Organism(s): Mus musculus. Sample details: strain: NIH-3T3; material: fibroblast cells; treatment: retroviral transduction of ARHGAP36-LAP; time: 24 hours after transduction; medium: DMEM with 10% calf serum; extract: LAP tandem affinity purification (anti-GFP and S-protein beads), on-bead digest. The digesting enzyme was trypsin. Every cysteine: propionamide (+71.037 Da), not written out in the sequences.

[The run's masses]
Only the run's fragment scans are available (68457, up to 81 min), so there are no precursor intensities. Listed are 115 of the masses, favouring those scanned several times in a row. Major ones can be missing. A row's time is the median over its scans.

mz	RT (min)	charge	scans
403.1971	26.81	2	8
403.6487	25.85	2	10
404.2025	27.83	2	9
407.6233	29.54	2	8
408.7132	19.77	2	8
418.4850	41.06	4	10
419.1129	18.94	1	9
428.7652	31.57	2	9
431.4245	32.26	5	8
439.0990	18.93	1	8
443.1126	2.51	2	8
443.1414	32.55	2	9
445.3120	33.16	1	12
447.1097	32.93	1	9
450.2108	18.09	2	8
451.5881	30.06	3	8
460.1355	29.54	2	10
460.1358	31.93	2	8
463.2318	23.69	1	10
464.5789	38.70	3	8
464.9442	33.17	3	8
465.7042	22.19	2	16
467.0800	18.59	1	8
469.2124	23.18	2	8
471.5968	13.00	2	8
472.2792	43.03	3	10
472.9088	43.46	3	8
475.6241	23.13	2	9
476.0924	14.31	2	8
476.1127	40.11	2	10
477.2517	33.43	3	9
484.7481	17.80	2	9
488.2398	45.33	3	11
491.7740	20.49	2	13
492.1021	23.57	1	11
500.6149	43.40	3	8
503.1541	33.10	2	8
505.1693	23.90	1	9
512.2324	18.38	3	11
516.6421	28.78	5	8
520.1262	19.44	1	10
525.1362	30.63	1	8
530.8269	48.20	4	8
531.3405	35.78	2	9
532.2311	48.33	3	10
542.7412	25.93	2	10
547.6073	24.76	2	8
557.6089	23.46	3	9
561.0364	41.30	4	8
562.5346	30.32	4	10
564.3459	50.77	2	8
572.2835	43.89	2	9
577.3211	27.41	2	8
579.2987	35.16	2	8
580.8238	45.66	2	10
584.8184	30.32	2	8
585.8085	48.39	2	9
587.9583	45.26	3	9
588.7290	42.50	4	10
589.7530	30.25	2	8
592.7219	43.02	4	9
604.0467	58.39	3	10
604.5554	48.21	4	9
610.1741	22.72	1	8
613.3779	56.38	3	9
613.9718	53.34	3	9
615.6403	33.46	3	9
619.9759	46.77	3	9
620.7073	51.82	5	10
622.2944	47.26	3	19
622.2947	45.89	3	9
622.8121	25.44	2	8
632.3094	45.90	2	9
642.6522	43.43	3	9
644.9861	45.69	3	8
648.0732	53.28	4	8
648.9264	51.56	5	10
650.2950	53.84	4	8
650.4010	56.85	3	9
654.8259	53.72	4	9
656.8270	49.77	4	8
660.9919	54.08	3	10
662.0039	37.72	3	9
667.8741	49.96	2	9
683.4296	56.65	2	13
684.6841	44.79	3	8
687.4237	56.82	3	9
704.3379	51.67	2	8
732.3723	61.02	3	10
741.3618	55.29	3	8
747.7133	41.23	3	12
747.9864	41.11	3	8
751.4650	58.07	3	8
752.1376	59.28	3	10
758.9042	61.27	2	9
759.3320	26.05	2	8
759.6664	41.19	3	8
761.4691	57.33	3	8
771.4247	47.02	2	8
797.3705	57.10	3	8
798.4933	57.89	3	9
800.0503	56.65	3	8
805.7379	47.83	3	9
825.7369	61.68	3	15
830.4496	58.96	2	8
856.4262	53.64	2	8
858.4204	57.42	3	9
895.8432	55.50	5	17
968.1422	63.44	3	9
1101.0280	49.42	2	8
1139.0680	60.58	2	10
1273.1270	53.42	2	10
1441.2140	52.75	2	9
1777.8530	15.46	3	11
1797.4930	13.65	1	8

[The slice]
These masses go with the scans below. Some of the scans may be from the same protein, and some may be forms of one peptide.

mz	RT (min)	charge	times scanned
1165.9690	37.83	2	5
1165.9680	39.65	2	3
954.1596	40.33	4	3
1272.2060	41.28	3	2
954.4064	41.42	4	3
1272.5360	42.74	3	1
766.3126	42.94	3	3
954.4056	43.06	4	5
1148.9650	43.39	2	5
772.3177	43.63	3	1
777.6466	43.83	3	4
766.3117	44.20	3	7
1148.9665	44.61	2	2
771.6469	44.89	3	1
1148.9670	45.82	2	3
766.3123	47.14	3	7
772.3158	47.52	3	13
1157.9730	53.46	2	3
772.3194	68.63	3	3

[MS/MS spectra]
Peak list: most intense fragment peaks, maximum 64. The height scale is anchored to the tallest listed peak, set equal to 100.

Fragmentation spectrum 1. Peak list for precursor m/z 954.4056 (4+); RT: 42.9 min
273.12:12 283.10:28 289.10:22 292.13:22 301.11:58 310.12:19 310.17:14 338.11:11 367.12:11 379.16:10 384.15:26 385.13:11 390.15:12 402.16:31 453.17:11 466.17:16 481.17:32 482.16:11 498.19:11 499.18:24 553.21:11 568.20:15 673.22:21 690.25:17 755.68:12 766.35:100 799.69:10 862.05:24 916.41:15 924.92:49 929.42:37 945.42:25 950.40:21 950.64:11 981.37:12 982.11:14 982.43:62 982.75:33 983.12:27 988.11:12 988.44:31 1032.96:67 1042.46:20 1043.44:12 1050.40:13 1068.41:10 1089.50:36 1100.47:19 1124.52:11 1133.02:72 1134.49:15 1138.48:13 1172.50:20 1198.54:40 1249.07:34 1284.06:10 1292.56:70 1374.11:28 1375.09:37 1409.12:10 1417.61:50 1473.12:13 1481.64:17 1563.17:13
Matches: {"N[Deamidated]GQTNCYQSYSTMSITDCRETGSSKYPNCAYK": "85%", "NGQ[Deamidated]TNCYQSYSTMSITDCRETGSSKYPNCAYK": "10%"}
Protein: Ribonuclease pancreatic (RNASE1, P61823, Bos taurus), a common contaminant
Fragment annotation under the best match:
y2	310.17
y6	766.35
y7	929.42
y15^2+	924.92
y16^2+	982.43
y17^2+	1032.96
y18^2+	1089.50
y19^2+	1133.02
y19^3+	755.68
y20^2+	1198.54
y21^2+	1249.07
y22^2+	1292.56
y22^3+	862.05
y23^2+	1374.11
y23^3+	916.41
y24^2+	1417.61
y24^3+	945.42
y25^2+	1481.64
y25^3+	988.11
y26^2+	1563.17
y26^3+	1042.46
y27^3+	1100.47
y28^3+	1138.48
b3	301.11
b4	402.16
b6	690.25
b8	981.37
b9	1068.41
y19-17^2+	1124.52
y22-17^2+	1284.06
y24-17^2+	1409.12
y25-17^2+	1473.12
b3-18	283.10
b4-18	384.15
b4-17	385.13
b5-18	498.19
b5-17	499.18
b6-17	673.22
b9-18	1050.40
a3	273.12
internal-NC	289.10
internal-YQ	292.13
internal-YQS	379.16
internal-CYQ	466.17
internal-TNCY	553.21
y25^3+ iso1	988.44

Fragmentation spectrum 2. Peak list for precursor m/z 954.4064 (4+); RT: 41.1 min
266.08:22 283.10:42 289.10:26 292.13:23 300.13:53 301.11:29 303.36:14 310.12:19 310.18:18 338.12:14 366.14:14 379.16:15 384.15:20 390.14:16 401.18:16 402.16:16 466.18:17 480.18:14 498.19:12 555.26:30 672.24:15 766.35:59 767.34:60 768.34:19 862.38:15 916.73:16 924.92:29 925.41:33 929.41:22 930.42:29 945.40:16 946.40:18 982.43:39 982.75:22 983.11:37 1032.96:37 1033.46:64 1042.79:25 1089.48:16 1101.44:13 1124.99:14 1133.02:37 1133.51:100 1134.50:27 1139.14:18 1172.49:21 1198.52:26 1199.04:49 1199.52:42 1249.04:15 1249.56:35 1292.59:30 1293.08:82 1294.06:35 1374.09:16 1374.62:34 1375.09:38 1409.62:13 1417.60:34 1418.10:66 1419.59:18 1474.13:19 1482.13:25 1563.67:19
Matches: {"NGQTNCYQ[Deamidated]SYSTMSITDCRETGSSKYPNCAYK": "45%", "N[Deamidated]GQTNCYQSYSTMSITDCRETGSSKYPNCAYK": "25%", "NGQTN[Deamidated]CYQSYSTMSITDCRETGSSKYPNCAYK": "5%"}
Protein: Ribonuclease pancreatic (RNASE1, P61823, Bos taurus), a common contaminant, if the peptide is right
Fragment annotation under the best match:
y2	310.18
y4	555.26
y6	766.35
y7	929.41
y15^2+	924.92
y16^2+	982.43
y17^2+	1032.96
y18^2+	1089.48
y19^2+	1133.02
y20^2+	1198.52
y21^2+	1249.04
y22^2+	1292.59
y23^2+	1374.09
y24^2+	1417.60
y24^3+	945.40
y25^2+	1482.13
y26^2+	1563.67
y26^3+	1042.79
y29^3+	1172.49
b3	300.13
b4	401.18
b3-17	283.10
b4-17	384.15
b5-17	498.19
b6-17	672.24
internal-TNC	390.14
y17^2+ iso1	1033.46
y24^2+ iso1	1418.10

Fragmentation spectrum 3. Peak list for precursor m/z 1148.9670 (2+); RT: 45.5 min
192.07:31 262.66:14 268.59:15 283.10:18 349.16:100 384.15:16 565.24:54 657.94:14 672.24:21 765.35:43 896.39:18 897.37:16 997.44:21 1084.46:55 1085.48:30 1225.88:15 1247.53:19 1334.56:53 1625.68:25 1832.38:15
Matches: {"N[Ammonia-loss]GQTNCYQSYSTMSITDCR": "40%", "NGQ[Ammonia-loss]TNCYQSYSTMSITDCR": "25%"}
Protein: Ribonuclease pancreatic (RNASE1, P61823, Bos taurus), a common contaminant, if the peptide is right
Fragment annotation under the best match:
y2	349.16
y4	565.24
y6	765.35
y7	896.39
y8	997.44
y9	1084.46
y10	1247.53
y11	1334.56
y13	1625.68
b3	283.10
b4	384.15
b6	672.24

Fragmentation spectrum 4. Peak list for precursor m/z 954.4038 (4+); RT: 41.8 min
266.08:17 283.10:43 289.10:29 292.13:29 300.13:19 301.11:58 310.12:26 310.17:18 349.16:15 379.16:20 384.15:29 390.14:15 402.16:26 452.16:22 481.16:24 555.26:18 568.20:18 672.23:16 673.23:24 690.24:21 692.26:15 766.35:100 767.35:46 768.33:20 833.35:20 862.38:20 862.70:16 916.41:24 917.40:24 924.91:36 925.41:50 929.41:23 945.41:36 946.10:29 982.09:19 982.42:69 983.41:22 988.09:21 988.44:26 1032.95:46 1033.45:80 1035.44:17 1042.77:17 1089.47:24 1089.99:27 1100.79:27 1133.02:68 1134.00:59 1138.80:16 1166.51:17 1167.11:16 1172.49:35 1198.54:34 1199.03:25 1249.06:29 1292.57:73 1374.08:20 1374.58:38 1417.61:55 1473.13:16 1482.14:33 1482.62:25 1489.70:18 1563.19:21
Same precursor as scan 1. The peaks in common include that scan's y20^2+, y21^2+, y22^2+, y23^3+, y24^2+, y24^3+, y25^3+ and y26^2+.
Matches: {"N[Deamidated]GQTNCYQSYSTMSITDCRETGSSKYPNCAYK": "90%", "NGQ[Deamidated]TNCYQSYSTMSITDCRETGSSKYPNCAYK": "5%"}
Protein: Ribonuclease pancreatic (RNASE1, P61823, Bos taurus), a common contaminant
Fragment annotation under the best match:
y2	310.17
y4	555.26
y6	766.35
y7	929.41
y15^2+	924.91
y16^2+	982.42
y17^2+	1032.95
y19^2+	1133.02
y20^2+	1198.54
y21^2+	1249.06
y22^2+	1292.57
y23^2+	1374.08
y23^3+	916.41
y24^2+	1417.61
y24^3+	945.41
y25^3+	988.09
y26^2+	1563.19
b3	301.11
b4	402.16
b6	690.24
y25-17^2+	1473.13
b3-18	283.10
b4-18	384.15
b6-18	672.23
b6-17	673.23
internal-NC	289.10
internal-YQ	292.13
internal-YQS	379.16
internal-TNC	390.14
y15^2+ iso1	925.41
y17^2+ iso1	1033.45
y23^2+ iso1	1374.58

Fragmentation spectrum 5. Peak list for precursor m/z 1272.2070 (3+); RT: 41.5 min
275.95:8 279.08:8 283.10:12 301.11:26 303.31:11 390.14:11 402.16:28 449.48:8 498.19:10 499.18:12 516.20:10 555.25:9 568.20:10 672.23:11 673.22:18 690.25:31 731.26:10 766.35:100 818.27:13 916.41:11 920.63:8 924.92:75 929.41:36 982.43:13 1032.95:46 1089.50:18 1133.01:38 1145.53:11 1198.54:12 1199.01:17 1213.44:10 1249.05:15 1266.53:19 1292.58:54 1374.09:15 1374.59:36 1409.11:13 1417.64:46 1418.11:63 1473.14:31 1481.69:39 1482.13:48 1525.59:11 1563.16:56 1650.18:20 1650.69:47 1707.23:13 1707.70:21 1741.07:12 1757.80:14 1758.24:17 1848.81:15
The same neutral mass as scan 1, in a different charge state. The peaks in common include scan 1's y17^2+, y18^2+, y19^2+, y20^2+, y21^2+, y22^2+, y23^2+ and y26^2+.
Matches: {"N[Deamidated]GQTNCYQSYSTMSITDCRETGSSKYPNCAYK": "98%"}
Protein: Ribonuclease pancreatic (RNASE1, P61823, Bos taurus), a common contaminant
Fragment annotation:
y4	555.25
y6	766.35
y7	929.41
y15	1848.81
y15^2+	924.92
y16^2+	982.43
y17^2+	1032.95
y18^2+	1089.50
y19^2+	1133.01
y20^2+	1198.54
y21^2+	1249.05
y22^2+	1292.58
y23^2+	1374.09
y24^2+	1417.64
y26^2+	1563.16
y28^2+	1707.23
b3	301.11
b4	402.16
b5	516.20
b6	690.25
y15-17^2+	916.41
y24-17^2+	1409.11
y25-17^2+	1473.14
b3-18	283.10
b5-18	498.19
b5-17	499.18
b6-18	672.23
b6-17	673.22
b10-18	1213.44
prec-17^3+	1266.53
internal-TNC	390.14
y23^2+ iso1	1374.59

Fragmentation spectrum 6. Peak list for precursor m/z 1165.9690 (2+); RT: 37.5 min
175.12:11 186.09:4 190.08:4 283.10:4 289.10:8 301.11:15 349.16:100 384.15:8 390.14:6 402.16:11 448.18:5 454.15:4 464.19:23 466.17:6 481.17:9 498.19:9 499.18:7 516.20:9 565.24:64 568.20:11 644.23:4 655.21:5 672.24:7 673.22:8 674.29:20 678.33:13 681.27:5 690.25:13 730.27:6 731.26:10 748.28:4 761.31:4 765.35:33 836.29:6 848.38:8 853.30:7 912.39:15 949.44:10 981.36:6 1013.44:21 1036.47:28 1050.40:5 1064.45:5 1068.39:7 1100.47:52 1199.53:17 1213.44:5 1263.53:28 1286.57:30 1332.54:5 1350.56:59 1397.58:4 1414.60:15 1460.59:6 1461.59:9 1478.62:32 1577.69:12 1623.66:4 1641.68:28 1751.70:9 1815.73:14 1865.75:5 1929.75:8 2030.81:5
Compared with scan 4, the neutral mass is about 1483.66 Da lighter. Recurring here: scan 4's b3, b4 and b6.
Matches: {"N[Deamidated]GQTNCYQSYSTM[Oxidation]SITDCR": "95%", "NGQ[Deamidated]TNCYQSYSTM[Oxidation]SITDCR": "5%"}
Protein: Ribonuclease pancreatic (RNASE1, P61823, Bos taurus), a common contaminant
Fragment annotation under the best match:
y1	175.12
y2	349.16
y3	464.19
y4	565.24
y5	678.33
y6	765.35
y7	912.39
y8	1013.44
y9	1100.47
y10	1263.53
y11	1350.56
y12	1478.62
y13	1641.68
y14	1815.73
y16	2030.81
b3	301.11
b4	402.16
b5	516.20
b6	690.25
b8	981.36
y8-64	949.44
y9-64	1036.47
y10-64	1199.53
y11-64	1286.57
y12-17	1461.59
y13-64	1577.69
y13-18	1623.66
b3-18	283.10
b4-18	384.15
b5-18	498.19
b5-17	499.18
b6-18	672.24
b6-17	673.22
b7-17	836.29
b9-18	1050.40
internal-GQ	186.09
internal-NC	289.10
internal-TNC	390.14
internal-CYQ	466.17

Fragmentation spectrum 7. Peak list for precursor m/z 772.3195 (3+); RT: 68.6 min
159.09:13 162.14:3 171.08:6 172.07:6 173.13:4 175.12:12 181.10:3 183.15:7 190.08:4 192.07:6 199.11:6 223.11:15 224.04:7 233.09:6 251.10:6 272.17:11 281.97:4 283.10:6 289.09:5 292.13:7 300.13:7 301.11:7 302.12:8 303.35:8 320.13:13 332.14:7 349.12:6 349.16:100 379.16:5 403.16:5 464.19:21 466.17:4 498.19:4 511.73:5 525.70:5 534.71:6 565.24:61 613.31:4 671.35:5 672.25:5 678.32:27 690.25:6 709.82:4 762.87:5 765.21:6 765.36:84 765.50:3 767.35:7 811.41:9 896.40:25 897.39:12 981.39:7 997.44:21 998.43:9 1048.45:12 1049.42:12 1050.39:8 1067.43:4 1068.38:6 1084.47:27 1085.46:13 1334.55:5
Matches: {"N[Deamidated]GQTNCYQSYSTMSITDCR": "40%", "NGQTN[Deamidated]CYQSYSTMSITDCR": "40%", "NGQ[Deamidated]TNCYQSYSTMSITDCR": "10%", "NGQTNCYQSYSTMSITDCR as its M+1 isotope": "5%"}
Protein: Ribonuclease pancreatic (RNASE1, P61823, Bos taurus), a common contaminant
Fragment annotation under the best match:
y1	175.12
y2	349.16
y3	464.19
y4	565.24
y5	678.32
y6	765.36
y7	896.40
y8	997.44
y9	1084.47
b3	301.11
b6	690.25
y2-17	332.14
b3-18	283.10
b5-18	498.19
b9-18	1050.39
internal-SY-28	223.11
internal-TM	233.09
internal-SY	251.10
internal-NC	289.09
internal-YQ	292.13
internal-STM-18	302.12
internal-STM	320.13

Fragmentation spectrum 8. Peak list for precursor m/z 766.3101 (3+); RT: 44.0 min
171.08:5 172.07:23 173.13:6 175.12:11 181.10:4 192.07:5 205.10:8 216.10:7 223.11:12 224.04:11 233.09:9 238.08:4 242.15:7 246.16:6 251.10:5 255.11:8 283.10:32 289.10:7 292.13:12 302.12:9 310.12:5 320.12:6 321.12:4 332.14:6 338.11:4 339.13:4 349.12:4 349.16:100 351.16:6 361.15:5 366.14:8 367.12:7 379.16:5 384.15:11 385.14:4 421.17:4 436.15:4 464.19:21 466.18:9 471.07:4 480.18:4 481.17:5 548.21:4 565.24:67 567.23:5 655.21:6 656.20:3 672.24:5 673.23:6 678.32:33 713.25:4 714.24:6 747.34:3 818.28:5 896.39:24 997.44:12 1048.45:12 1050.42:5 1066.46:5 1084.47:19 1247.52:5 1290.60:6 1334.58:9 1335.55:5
Against scan 6, the neutral mass is about 34.01 Da lighter. Recurring here: scan 6's y1, y2, y3, y4 and y5.
Matches: {"NGQ[Ammonia-loss]TNCYQSYSTMSITDCR": "65%", "N[Ammonia-loss]GQTNCYQSYSTMSITDCR": "5%"}
Protein: Ribonuclease pancreatic (RNASE1, P61823, Bos taurus), a common contaminant, if the peptide is right
Fragment annotation under the best match:
y1	175.12
y2	349.16
y3	464.19
y4	565.24
y5	678.32
y7	896.39
y8	997.44
y9	1084.47
y10	1247.52
b2	172.07
b3	283.10
b4	384.15
b6	672.24
y2-17	332.14
y4-17	548.21
y6-18	747.34
y9-18	1066.46
b4-18	366.14
b4-17	367.12
b5-18	480.18
b5-17	481.17
b6-17	655.21
b7-17	818.28
a3	255.11
internal-TM-28	205.10
internal-TN	216.10
internal-SY-28	223.11
internal-TM	233.09
internal-SY	251.10
internal-NC	289.10
internal-YQ	292.13
internal-STM-18	302.12
internal-STM	320.12
internal-YQS-18	361.15
internal-YQS	379.16
internal-CYQ	466.18

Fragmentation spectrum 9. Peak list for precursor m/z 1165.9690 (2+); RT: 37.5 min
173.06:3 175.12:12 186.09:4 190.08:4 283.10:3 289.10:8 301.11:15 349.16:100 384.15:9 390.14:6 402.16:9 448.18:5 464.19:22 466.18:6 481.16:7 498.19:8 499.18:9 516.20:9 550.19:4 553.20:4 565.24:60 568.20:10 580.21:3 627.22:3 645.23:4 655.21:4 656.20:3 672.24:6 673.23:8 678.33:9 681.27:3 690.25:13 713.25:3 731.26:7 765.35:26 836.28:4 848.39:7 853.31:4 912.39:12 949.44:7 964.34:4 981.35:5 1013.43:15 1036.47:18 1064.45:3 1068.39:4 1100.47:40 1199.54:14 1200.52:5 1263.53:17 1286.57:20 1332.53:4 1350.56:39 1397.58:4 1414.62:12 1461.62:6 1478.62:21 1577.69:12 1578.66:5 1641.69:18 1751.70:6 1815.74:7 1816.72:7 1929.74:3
Same precursor as scan 6 and at about the same time. Shared peaks include scan 6's y7, y8, y9, y10, y11, y12, y13 and y14.
Matches: {"N[Deamidated]GQTNCYQSYSTM[Oxidation]SITDCR": "95%"}
Protein: Ribonuclease pancreatic (RNASE1, P61823, Bos taurus), a common contaminant
Fragment annotation:
y1	175.12
y2	349.16
y3	464.19
y4	565.24
y5	678.33
y6	765.35
y7	912.39
y8	1013.43
y9	1100.47
y10	1263.53
y11	1350.56
y12	1478.62
y13	1641.69
y14	1815.74
b2	173.06
b3	301.11
b4	402.16
b5	516.20
b6	690.25
b7	853.31
b9	1068.39
y7-64	848.39
y8-64	949.44
y9-64	1036.47
y10-64	1199.54
y11-64	1286.57
y12-64	1414.62
y13-64	1577.69
b3-18	283.10
b4-18	384.15
b5-18	498.19
b5-17	499.18
b6-18	672.24
b6-17	673.23
b7-17	836.28
b8-17	964.34
internal-GQ	186.09
internal-NC	289.10
internal-TNC	390.14
internal-TNCY	553.20
internal-NCYQ	580.21

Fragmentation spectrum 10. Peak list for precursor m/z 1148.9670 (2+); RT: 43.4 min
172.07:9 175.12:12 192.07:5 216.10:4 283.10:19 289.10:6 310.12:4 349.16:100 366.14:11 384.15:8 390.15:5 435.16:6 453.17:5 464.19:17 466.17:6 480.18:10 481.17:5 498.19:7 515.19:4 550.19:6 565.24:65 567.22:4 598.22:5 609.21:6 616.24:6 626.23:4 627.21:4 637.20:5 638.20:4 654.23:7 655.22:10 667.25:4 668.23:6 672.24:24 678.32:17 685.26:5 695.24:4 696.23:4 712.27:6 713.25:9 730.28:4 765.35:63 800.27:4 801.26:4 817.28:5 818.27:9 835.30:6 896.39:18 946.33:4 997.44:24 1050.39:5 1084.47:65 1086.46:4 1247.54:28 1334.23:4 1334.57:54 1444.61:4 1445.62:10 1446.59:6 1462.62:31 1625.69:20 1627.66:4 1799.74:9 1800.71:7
Against scan 6, the neutral mass is about 34.00 Da lighter. Recurring here: that scan's y1, y2, y3, y4, y5 and y6.
Matches: {"NGQ[Ammonia-loss]TNCYQSYSTMSITDCR": "65%", "N[Ammonia-loss]GQTNCYQSYSTMSITDCR": "10%"}
Protein: Ribonuclease pancreatic (RNASE1, P61823, Bos taurus), a common contaminant, if the peptide is right
Fragment annotation under the best match:
y1	175.12
y2	349.16
y3	464.19
y4	565.24
y5	678.32
y6	765.35
y7	896.39
y8	997.44
y9	1084.47
y10	1247.54
y11	1334.57
y12	1462.62
y13	1625.69
y14	1799.74
b2	172.07
b3	283.10
b4	384.15
b5	498.19
b6	672.24
b7	835.30
b9	1050.39
y12-18	1444.61
y12-17	1445.62
b4-18	366.14
b5-18	480.18
b5-17	481.17
b6-18	654.23
b6-17	655.22
b7-18	817.28
b7-17	818.27
b8-17	946.33
internal-TN	216.10
internal-NC	289.10
internal-TNC	390.15
internal-CYQ	466.17

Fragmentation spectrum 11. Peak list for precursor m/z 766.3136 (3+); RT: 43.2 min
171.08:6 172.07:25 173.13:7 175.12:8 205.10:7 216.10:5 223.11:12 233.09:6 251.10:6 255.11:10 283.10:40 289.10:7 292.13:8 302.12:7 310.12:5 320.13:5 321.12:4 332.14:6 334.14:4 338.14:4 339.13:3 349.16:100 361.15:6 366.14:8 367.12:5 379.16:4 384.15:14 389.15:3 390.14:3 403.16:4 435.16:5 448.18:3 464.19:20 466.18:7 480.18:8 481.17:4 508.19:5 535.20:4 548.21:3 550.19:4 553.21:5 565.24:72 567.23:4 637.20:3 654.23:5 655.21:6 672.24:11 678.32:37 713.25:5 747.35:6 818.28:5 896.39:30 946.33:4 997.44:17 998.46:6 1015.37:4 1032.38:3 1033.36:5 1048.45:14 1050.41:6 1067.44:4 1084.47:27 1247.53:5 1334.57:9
Against scan 6, this peptide measures about 34.00 Da lighter. The peaks in common include scan 6's y1, y2, y3, y4 and y5.
Matches: {"NGQ[Ammonia-loss]TNCYQSYSTMSITDCR": "65%", "N[Ammonia-loss]GQTNCYQSYSTMSITDCR": "5%"}
Protein: Ribonuclease pancreatic (RNASE1, P61823, Bos taurus), a common contaminant, if the peptide is right
Fragment annotation under the best match:
y1	175.12
y2	349.16
y3	464.19
y4	565.24
y5	678.32
y7	896.39
y8	997.44
y9	1084.47
y10	1247.53
y11	1334.57
b2	172.07
b3	283.10
b4	384.15
b6	672.24
y2-17	332.14
y4-17	548.21
y6-18	747.35
y9-17	1067.44
b4-18	366.14
b4-17	367.12
b5-18	480.18
b6-18	654.23
b6-17	655.21
b7-17	818.28
b8-17	946.33
b9-18	1032.38
b9-17	1033.36
a3	255.11
internal-TM-28	205.10
internal-TN	216.10
internal-SY-28	223.11
internal-TM	233.09
internal-SY	251.10
internal-NC	289.10
internal-YQ	292.13
internal-STM-18	302.12
internal-STM	320.13
internal-YQS-18	361.15
internal-YQS	379.16
internal-TNC	390.14
internal-CYQ	466.18
internal-TNCY	553.21

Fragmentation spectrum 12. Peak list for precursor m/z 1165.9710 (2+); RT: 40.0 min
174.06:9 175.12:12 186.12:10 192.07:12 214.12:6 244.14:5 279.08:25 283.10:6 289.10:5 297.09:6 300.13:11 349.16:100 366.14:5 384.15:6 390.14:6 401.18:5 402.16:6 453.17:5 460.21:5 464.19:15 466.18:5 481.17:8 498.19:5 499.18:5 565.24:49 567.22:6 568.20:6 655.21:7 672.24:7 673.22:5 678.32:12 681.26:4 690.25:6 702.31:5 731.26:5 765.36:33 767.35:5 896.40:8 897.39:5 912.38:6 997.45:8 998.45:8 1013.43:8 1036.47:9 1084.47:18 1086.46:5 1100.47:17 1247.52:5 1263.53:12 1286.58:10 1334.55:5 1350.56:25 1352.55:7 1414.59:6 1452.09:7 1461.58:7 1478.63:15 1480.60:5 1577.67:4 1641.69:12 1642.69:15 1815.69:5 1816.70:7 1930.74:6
Same precursor as scan 6, but 2 min later. A modification may sit on another residue here, which would move the fragments between the two sites. Recurring here: that scan's y6, y7, y8, y9, y10, y11, y12 and y13.
Matches: {"NGQTN[Deamidated]CYQSYSTM[Oxidation]SITDCR": "85%", "N[Deamidated]GQTNCYQSYSTM[Oxidation]SITDCR": "10%"}
Protein: Ribonuclease pancreatic (RNASE1, P61823, Bos taurus), a common contaminant
Fragment annotation under the best match:
y1	175.12
y2	349.16
y3	464.19
y4	565.24
y5	678.32
y6	765.36
y7	912.38
y8	1013.43
y9	1100.47
y10	1263.53
y11	1350.56
y12	1478.63
y13	1641.69
y15	1930.74
b3	300.13
b4	401.18
b6	690.25
y9-64	1036.47
y12-17	1461.58
b3-17	283.10
b4-17	384.15
b5-18	498.19
b5-17	499.18
b6-18	672.24
b6-17	673.22
internal-GQTN[Deamidated]	402.16
internal-CYQ	466.18
y13 iso1	1642.69

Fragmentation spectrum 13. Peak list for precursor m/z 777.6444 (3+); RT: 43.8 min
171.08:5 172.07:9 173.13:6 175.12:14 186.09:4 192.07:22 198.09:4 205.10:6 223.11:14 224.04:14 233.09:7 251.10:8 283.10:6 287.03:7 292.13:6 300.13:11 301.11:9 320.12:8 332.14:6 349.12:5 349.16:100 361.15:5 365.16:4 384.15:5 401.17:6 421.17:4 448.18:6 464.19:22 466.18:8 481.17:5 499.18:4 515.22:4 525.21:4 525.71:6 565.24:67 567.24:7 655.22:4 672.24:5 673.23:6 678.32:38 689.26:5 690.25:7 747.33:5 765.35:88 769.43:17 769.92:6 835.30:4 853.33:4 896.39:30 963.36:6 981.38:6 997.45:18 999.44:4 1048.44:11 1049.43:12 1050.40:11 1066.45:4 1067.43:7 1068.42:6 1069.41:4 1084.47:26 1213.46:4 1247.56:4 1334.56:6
Matches: {"NGQTNCYQ[Deamidated]SYSTM[Oxidation]SITDCR": "40%", "N[Deamidated]GQTNCYQSYSTM[Oxidation]SITDCR": "25%", "NGQTN[Deamidated]CYQSYSTM[Oxidation]SITDCR": "20%"}
Protein: Ribonuclease pancreatic (RNASE1, P61823, Bos taurus), a common contaminant
Fragment annotation under the best match:
y1	175.12
y2	349.16
y3	464.19
y4	565.24
y5	678.32
y6	765.35
b2	172.07
b3	300.13
b4	401.17
b5	515.22
b6	689.26
b8	981.38
b9	1068.42
y2-17	332.14
y6-18	747.33
y7-17^2+	448.18
b3-17	283.10
b4-17	384.15
b6-17	672.24
b7-17	835.30
b8-18	963.36
b9-18	1050.40
b10-18	1213.46
internal-GQ	186.09
internal-SY-28	223.11
internal-SY-18	233.09
internal-SY	251.10
internal-YSTM[Oxidation]	499.18

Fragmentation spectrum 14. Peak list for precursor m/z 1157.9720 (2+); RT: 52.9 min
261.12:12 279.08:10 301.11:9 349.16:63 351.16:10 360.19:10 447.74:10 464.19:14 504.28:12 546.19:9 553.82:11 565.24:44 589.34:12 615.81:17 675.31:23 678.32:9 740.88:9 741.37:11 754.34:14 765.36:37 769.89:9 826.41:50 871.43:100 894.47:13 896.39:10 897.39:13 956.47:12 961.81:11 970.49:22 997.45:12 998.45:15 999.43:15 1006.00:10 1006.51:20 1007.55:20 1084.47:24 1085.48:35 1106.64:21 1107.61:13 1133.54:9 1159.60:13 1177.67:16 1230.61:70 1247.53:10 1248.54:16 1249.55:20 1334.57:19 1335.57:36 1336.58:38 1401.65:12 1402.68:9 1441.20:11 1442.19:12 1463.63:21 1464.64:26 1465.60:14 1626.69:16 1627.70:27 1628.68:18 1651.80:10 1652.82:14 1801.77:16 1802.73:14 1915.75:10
Against scan 6, this peptide measures about 15.99 Da lighter. The peaks in common include scan 6's b3, y2, y3, y4, y5 and y6. Moved by the same mass: scan 6's y7 to 896.39, y8 to 997.45, y9 to 1084.47, y10 to 1247.53, y11 to 1334.57.
Matches: {"N[Deamidated]GQTNCYQSYSTMSITDCR": "50%", "NGQTNCYQ[Deamidated]SYSTMSITDCR": "40%", "NGQ[Deamidated]TNCYQSYSTMSITDCR": "5%"}
Protein: Ribonuclease pancreatic (RNASE1, P61823, Bos taurus), a common contaminant
Fragment annotation under the best match:
y2	349.16
y3	464.19
y4	565.24
y5	678.32
y6	765.36
y7	896.39
y8	997.45
y9	1084.47
y10	1247.53
y11	1334.57
b3	301.11
y8 iso1	998.45

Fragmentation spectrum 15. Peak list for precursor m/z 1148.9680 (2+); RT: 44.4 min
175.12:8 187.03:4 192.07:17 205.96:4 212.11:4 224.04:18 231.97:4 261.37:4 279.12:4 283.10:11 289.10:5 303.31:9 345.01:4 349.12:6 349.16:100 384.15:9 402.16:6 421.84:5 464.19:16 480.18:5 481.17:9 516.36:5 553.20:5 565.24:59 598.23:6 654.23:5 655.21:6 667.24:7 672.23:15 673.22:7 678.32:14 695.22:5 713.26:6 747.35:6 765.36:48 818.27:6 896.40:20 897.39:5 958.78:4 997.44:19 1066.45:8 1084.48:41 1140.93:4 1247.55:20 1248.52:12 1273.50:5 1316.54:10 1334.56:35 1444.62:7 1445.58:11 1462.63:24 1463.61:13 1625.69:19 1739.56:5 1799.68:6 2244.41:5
Matches: {"N[Ammonia-loss]GQTNCYQSYSTMSITDCR": "40%", "NGQ[Ammonia-loss]TNCYQSYSTMSITDCR": "25%", "NGQTN[Ammonia-loss]CYQSYSTMSITDCR": "5%"}
Protein: Ribonuclease pancreatic (RNASE1, P61823, Bos taurus), a common contaminant, if the peptide is right
Fragment annotation under the best match:
y1	175.12
y2	349.16
y3	464.19
y4	565.24
y5	678.32
y6	765.36
y7	896.40
y8	997.44
y9	1084.48
y10	1247.55
y11	1334.56
y12	1462.63
y13	1625.69
b3	283.10
b4	384.15
b6	672.23
y6-18	747.35
y11-18	1316.54
y12-18	1444.62
b5-18	480.18
b5-17	481.17
b6-18	654.23
b6-17	655.21
b7-17	818.27
internal-NC	289.10

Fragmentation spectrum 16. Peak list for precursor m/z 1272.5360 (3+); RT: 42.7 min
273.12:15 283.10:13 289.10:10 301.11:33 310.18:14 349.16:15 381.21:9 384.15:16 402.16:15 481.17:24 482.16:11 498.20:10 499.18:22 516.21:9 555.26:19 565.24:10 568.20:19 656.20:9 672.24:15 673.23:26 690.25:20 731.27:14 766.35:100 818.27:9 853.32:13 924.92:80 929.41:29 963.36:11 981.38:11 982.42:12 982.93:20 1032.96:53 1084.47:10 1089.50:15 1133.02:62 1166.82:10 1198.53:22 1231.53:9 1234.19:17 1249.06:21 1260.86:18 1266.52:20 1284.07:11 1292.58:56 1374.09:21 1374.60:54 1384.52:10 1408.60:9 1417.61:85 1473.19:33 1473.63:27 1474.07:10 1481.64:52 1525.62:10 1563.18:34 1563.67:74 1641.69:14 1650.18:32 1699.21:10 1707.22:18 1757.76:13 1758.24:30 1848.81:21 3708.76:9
Matches: {"N[Deamidated]GQTNCYQSYSTMSITDCRETGSSKYPNCAYK as its M+1 isotope": "90%"}
Protein: Ribonuclease pancreatic (RNASE1, P61823, Bos taurus), a common contaminant
Fragment annotation:
y2	310.18
y3	381.21
y4	555.26
y6	766.35
y7	929.41
y15	1848.81
y15^2+	924.92
y16^2+	982.42
y17^2+	1032.96
y18^2+	1089.50
y19^2+	1133.02
y20^2+	1198.53
y21^2+	1249.06
y22^2+	1292.58
y23^2+	1374.09
y24^2+	1417.61
y25^2+	1481.64
y26^2+	1563.18
y27^2+	1650.18
y28^2+	1707.22
y29^2+	1757.76
b3	301.11
b4	402.16
b5	516.21
b6	690.25
b7	853.32
b8	981.38
y22-17^2+	1284.07
y24-18^2+	1408.60
y27-17^2+	1641.69
b3-18	283.10
b4-18	384.15
b5-18	498.20
b5-17	499.18
b6-18	672.24
b6-17	673.23
b8-18	963.36
a3	273.12
prec-17^3+	1266.52
internal-NC	289.10
y16^2+ iso1	982.93
y26^2+ iso1	1563.67

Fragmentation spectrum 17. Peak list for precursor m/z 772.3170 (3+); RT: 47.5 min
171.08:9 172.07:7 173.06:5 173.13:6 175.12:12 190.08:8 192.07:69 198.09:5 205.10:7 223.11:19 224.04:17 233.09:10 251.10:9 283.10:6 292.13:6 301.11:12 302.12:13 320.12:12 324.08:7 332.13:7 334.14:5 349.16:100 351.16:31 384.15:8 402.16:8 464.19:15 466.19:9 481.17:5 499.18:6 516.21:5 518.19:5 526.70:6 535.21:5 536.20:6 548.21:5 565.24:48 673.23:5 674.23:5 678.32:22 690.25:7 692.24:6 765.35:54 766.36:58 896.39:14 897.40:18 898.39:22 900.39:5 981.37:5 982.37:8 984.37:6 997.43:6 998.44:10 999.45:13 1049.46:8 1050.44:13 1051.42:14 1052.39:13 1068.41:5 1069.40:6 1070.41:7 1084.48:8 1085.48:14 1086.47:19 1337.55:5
Relative to scan 6, this peptide measures about 15.99 Da lighter. The peaks in common include that scan's b6, b8, y1, y2, y3, y4, y5 and y6. Shifted by that mass: that scan's y7 to 896.39, y9 to 1084.48.
Matches: {"N[Deamidated]GQTNCYQSYSTMSITDCR": "90%", "NGQ[Deamidated]TNCYQSYSTMSITDCR": "10%"}
Protein: Ribonuclease pancreatic (RNASE1, P61823, Bos taurus), a common contaminant
Fragment annotation under the best match:
y1	175.12
y2	349.16
y3	464.19
y4	565.24
y5	678.32
y6	765.35
y7	896.39
y9	1084.48
b2	173.06
b3	301.11
b4	402.16
b5	516.21
b6	690.25
b8	981.37
b9	1068.41
y2-17	332.13
y4-17	548.21
b3-18	283.10
b4-18	384.15
b5-17	499.18
b6-17	673.23
internal-TM-28	205.10
internal-SY-28	223.11
internal-TM	233.09
internal-SY	251.10
internal-YQ	292.13
internal-STM-18	302.12
internal-STM	320.12

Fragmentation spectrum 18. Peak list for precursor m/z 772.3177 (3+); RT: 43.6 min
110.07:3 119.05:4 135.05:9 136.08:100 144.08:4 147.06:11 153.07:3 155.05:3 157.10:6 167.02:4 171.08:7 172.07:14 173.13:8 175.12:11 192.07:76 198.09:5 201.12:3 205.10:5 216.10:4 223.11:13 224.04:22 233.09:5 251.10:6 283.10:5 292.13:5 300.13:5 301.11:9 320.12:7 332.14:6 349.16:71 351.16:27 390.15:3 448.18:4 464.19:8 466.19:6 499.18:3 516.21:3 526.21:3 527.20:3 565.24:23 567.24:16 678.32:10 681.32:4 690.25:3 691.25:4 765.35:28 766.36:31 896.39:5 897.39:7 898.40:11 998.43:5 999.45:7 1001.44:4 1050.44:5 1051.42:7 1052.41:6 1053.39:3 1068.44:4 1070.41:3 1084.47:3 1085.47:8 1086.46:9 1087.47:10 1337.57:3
Same precursor as scan 17, but 4 min earlier. A modification may sit on another residue here, which would move the fragments between the two sites. Shared peaks include scan 17's y1, y2, y3, y4, y5, y6, y7 and y9.
Matches: {"NGQTN[Deamidated]CYQSYSTMSITDCR": "70%", "NGQ[Deamidated]TNCYQSYSTMSITDCR": "25%", "N[Deamidated]GQTNCYQSYSTMSITDCR": "5%"}
Protein: Ribonuclease pancreatic (RNASE1, P61823, Bos taurus), a common contaminant
Fragment annotation under the best match:
y1	175.12
y2	349.16
y3	464.19
y4	565.24
y5	678.32
y6	765.35
y7	896.39
y9	1084.47
b2	172.07
b3	300.13
b5	516.21
b6	690.25
y2-17	332.14
b2-17	155.05
b3-17	283.10
b5-17	499.18
a2	144.08
internal-SI-28	173.13
internal-QS-18	198.09
internal-SI	201.12
internal-TM-28	205.10
internal-QS	216.10
internal-SY-28	223.11
internal-TM	233.09
internal-SY	251.10
internal-YQ	292.13
immonium Y	136.08

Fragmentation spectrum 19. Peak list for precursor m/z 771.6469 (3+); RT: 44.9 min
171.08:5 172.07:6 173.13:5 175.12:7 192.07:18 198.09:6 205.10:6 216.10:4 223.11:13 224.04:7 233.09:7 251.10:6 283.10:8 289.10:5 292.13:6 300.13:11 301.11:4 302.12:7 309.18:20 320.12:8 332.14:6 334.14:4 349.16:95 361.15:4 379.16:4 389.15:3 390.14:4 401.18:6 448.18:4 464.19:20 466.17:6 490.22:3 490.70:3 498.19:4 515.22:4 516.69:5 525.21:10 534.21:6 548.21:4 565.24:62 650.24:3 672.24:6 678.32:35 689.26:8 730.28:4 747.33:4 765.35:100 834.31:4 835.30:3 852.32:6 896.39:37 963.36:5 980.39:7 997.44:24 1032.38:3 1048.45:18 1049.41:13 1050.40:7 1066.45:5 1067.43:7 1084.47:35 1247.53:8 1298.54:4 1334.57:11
Matches: no peptide assigned

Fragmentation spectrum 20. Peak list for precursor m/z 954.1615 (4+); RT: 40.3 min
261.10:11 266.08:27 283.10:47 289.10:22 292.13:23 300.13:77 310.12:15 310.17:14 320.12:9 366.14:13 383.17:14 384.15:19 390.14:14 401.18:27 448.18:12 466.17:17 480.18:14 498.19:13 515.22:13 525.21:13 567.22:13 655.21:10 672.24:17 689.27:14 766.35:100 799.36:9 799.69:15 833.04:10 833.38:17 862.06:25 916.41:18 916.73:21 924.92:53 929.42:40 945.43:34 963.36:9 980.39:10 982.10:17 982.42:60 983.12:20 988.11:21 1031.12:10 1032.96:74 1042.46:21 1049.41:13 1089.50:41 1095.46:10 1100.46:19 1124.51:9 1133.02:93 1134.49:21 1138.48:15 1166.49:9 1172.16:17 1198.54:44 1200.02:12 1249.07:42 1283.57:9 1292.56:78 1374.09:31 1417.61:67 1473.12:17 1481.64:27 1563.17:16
Compared with scan 4, the neutral mass is about 0.97 Da lighter. Recurring here: that scan's y21^2+, y22^2+, y23^2+, y23^3+, y24^2+, y24^3+, y25^3+ and y26^2+. Shifted by that mass: scan 4's b6 to 689.27.
Matches: {"NGQTNCYQSYSTMSITDCRETGSSKYPNCAYK": "99%"}
Protein: Ribonuclease pancreatic (RNASE1, P61823, Bos taurus), a common contaminant
Fragment annotation:
y2	310.17
y6	766.35
y7	929.42
y15^2+	924.92
y16^2+	982.42
y17^2+	1032.96
y18^2+	1089.50
y19^2+	1133.02
y20^2+	1198.54
y20^3+	799.36
y21^2+	1249.07
y21^3+	833.04
y22^2+	1292.56
y22^3+	862.06
y23^2+	1374.09
y23^3+	916.41
y24^2+	1417.61
y24^3+	945.43
y25^2+	1481.64
y25^3+	988.11
y26^2+	1563.17
y26^3+	1042.46
y27^3+	1100.46
y28^3+	1138.48
y29^3+	1172.16
b3	300.13
b4	401.18
b5	515.22
b6	689.27
b8	980.39
y19-17^2+	1124.51
y22-18^2+	1283.57
y25-17^2+	1473.12
b3-17	283.10
b4-18	383.17
b4-17	384.15
b5-17	498.19
b6-17	672.24
b8-17	963.36
b9-18	1049.41
internal-NC-28	261.10
internal-NC	289.10
internal-YQ	292.13
internal-STM	320.12
internal-TNC	390.14
internal-CYQ	466.17
y20^3+ iso1	799.69
y21^3+ iso1	833.38

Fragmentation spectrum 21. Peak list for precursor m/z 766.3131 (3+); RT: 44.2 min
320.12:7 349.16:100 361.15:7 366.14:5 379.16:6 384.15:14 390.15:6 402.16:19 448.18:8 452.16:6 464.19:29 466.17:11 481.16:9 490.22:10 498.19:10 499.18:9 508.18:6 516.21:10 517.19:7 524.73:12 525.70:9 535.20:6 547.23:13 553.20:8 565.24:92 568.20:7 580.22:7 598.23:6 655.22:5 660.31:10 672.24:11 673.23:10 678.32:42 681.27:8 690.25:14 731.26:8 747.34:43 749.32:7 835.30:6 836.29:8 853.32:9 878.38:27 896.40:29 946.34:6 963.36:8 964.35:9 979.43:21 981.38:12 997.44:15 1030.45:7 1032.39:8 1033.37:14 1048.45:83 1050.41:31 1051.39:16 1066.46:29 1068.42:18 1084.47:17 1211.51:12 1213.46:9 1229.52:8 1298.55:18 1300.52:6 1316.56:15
Matches: {"N[Ammonia-loss]GQTNCYQSYSTMSITDCR": "40%", "NGQ[Ammonia-loss]TNCYQSYSTMSITDCR": "25%"}
Protein: Ribonuclease pancreatic (RNASE1, P61823, Bos taurus), a common contaminant, if the peptide is right
Fragment annotation under the best match:
y2	349.16
y3	464.19
y4	565.24
y5	678.32
y7	896.40
y8	997.44
y9	1084.47
b4	384.15
b5	498.19
b6	672.24
b7	835.30
b8	963.36
b10	1213.46
y4-18	547.23
y5-18	660.31
y6-18	747.34
y7-18	878.38
y8-18	979.43
y8-18^2+	490.22
y9-18	1066.46
y10-18	1229.52
y11-18	1316.56
b4-18	366.14
b5-17	481.16
b6-17	655.22
b8-17	946.34
b9-18	1032.39
b9-17	1033.37
internal-YQS-18	361.15
internal-YQS	379.16
internal-TNC	390.15
internal-NCY	452.16
internal-CYQ	466.17
internal-TNCY	553.20
internal-NCYQ	580.22

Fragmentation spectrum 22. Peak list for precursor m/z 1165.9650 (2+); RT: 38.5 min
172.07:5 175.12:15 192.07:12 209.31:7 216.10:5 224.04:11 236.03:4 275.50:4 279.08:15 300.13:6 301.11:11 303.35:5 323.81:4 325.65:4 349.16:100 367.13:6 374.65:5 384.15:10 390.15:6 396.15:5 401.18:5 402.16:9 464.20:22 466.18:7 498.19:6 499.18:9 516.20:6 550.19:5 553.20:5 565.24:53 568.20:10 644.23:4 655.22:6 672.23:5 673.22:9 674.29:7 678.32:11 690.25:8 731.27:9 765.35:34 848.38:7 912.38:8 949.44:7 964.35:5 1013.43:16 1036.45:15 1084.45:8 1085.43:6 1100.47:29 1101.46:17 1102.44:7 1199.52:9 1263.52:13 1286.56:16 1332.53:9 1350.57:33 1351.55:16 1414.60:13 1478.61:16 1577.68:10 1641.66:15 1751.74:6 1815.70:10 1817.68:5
Matches: {"NGQ[Deamidated]TNCYQSYSTM[Oxidation]SITDCR": "50%", "N[Deamidated]GQTNCYQSYSTM[Oxidation]SITDCR": "45%"}
Protein: Ribonuclease pancreatic (RNASE1, P61823, Bos taurus), a common contaminant
Fragment annotation under the best match:
y1	175.12
y2	349.16
y3	464.20
y4	565.24
y5	678.32
y6	765.35
y7	912.38
y8	1013.43
y9	1100.47
y10	1263.52
y11	1350.57
y12	1478.61
y13	1641.66
y14	1815.70
b2	172.07
b3	301.11
b4	402.16
b5	516.20
b6	690.25
y11-64	1286.56
y13-64	1577.68
b4-18	384.15
b5-18	498.19
b5-17	499.18
b6-18	672.23
b6-17	673.22
b8-17	964.35
internal-TN	216.10
internal-TNC	390.15
internal-TNCY	553.20

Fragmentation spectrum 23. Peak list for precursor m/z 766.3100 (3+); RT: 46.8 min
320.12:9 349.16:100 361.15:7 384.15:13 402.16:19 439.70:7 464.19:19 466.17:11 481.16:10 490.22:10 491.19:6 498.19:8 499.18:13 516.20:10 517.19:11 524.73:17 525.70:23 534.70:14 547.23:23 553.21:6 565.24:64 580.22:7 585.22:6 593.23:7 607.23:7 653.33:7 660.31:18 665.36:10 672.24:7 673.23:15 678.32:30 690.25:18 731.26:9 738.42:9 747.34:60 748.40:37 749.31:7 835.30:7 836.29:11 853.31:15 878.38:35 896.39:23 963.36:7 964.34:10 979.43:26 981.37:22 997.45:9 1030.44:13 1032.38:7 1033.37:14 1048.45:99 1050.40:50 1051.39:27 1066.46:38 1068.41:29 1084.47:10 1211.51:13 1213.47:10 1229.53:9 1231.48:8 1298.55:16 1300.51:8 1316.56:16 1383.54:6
Matches: {"N[Ammonia-loss]GQTNCYQSYSTMSITDCR": "35%", "NGQ[Ammonia-loss]TNCYQSYSTMSITDCR": "20%", "NGQTN[Ammonia-loss]CYQSYSTMSITDCR": "15%"}
Protein: Ribonuclease pancreatic (RNASE1, P61823, Bos taurus), a common contaminant, if the peptide is right
Fragment annotation under the best match:
y2	349.16
y3	464.19
y4	565.24
y5	678.32
y7	896.39
y8	997.45
y9	1084.47
b4	384.15
b5	498.19
b6	672.24
b7	835.30
b8	963.36
b9	1050.40
b10	1213.47
b11	1300.51
y4-18	547.23
y5-18	660.31
y6-18	747.34
y7-18	878.38
y7-18^2+	439.70
y8-18	979.43
y8-18^2+	490.22
y9-18	1066.46
y10-18	1229.53
y11-18	1316.56
b5-17	481.16
b9-18	1032.38
b9-17	1033.37
b12-18	1383.54
internal-CYQ	466.17
internal-TNCY	553.21
internal-NCYQ	580.22

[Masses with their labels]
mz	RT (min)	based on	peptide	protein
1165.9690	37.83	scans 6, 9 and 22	N[Deamidated]GQTNCYQSYSTM[Oxidation]SITDCR	RNASE1 of Bos taurus, a contaminant
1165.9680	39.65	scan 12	NGQTN[Deamidated]CYQSYSTM[Oxidation]SITDCR (site uncertain)	RNASE1 of Bos taurus, a contaminant
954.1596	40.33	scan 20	NGQTNCYQSYSTMSITDCRETGSSKYPNCAYK	RNASE1 of Bos taurus, a contaminant
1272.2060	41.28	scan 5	N[Deamidated]GQTNCYQSYSTMSITDCRETGSSKYPNCAYK	RNASE1 of Bos taurus, a contaminant
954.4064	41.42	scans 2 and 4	N[Deamidated]GQTNCYQSYSTMSITDCRETGSSKYPNCAYK (site uncertain)	RNASE1 of Bos taurus, a contaminant
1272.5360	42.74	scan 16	N[Deamidated]GQTNCYQSYSTMSITDCRETGSSKYPNCAYK as its M+1 isotope	RNASE1 of Bos taurus, a contaminant
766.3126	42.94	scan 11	NGQ[Ammonia-loss]TNCYQSYSTMSITDCR (uncertain)	RNASE1 of Bos taurus, a contaminant, if the peptide is right
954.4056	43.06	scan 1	N[Deamidated]GQTNCYQSYSTMSITDCRETGSSKYPNCAYK (site uncertain)	RNASE1 of Bos taurus, a contaminant
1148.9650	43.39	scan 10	NGQ[Ammonia-loss]TNCYQSYSTMSITDCR (uncertain)	RNASE1 of Bos taurus, a contaminant, if the peptide is right
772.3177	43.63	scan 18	NGQTN[Deamidated]CYQSYSTMSITDCR (site uncertain)	RNASE1 of Bos taurus, a contaminant
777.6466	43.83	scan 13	NGQTNCYQ[Deamidated]SYSTM[Oxidation]SITDCR (site uncertain)	RNASE1 of Bos taurus, a contaminant
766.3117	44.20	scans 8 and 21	NGQ[Ammonia-loss]TNCYQSYSTMSITDCR (uncertain)	RNASE1 of Bos taurus, a contaminant, if the peptide is right
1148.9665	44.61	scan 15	N[Ammonia-loss]GQTNCYQSYSTMSITDCR (only a guess)	RNASE1 of Bos taurus, a contaminant, if the peptide is right
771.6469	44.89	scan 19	no label	-
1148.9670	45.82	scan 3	N[Ammonia-loss]GQTNCYQSYSTMSITDCR (only a guess)	RNASE1 of Bos taurus, a contaminant, if the peptide is right
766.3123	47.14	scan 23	N[Ammonia-loss]GQTNCYQSYSTMSITDCR (only a guess)	RNASE1 of Bos taurus, a contaminant, if the peptide is right
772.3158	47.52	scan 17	N[Deamidated]GQTNCYQSYSTMSITDCR (site uncertain)	RNASE1 of Bos taurus, a contaminant
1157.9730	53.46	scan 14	N[Deamidated]GQTNCYQSYSTMSITDCR (site uncertain)	RNASE1 of Bos taurus, a contaminant
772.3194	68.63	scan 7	N[Deamidated]GQTNCYQSYSTMSITDCR (modification uncertain)	RNASE1 of Bos taurus, a contaminant

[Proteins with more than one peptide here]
- Scans 1, 4, 5, 6, 7, 9, 12, 13, 14, 16, 17, 18, 20 and 22: 2 peptides of Ribonuclease pancreatic (RNASE1, P61823, Bos taurus), a common contaminant. These scans cover residues 93-124 of its 150 residues. Scans 2, 3, 8, 10, 11, 15, 21 and 23 may belong here too.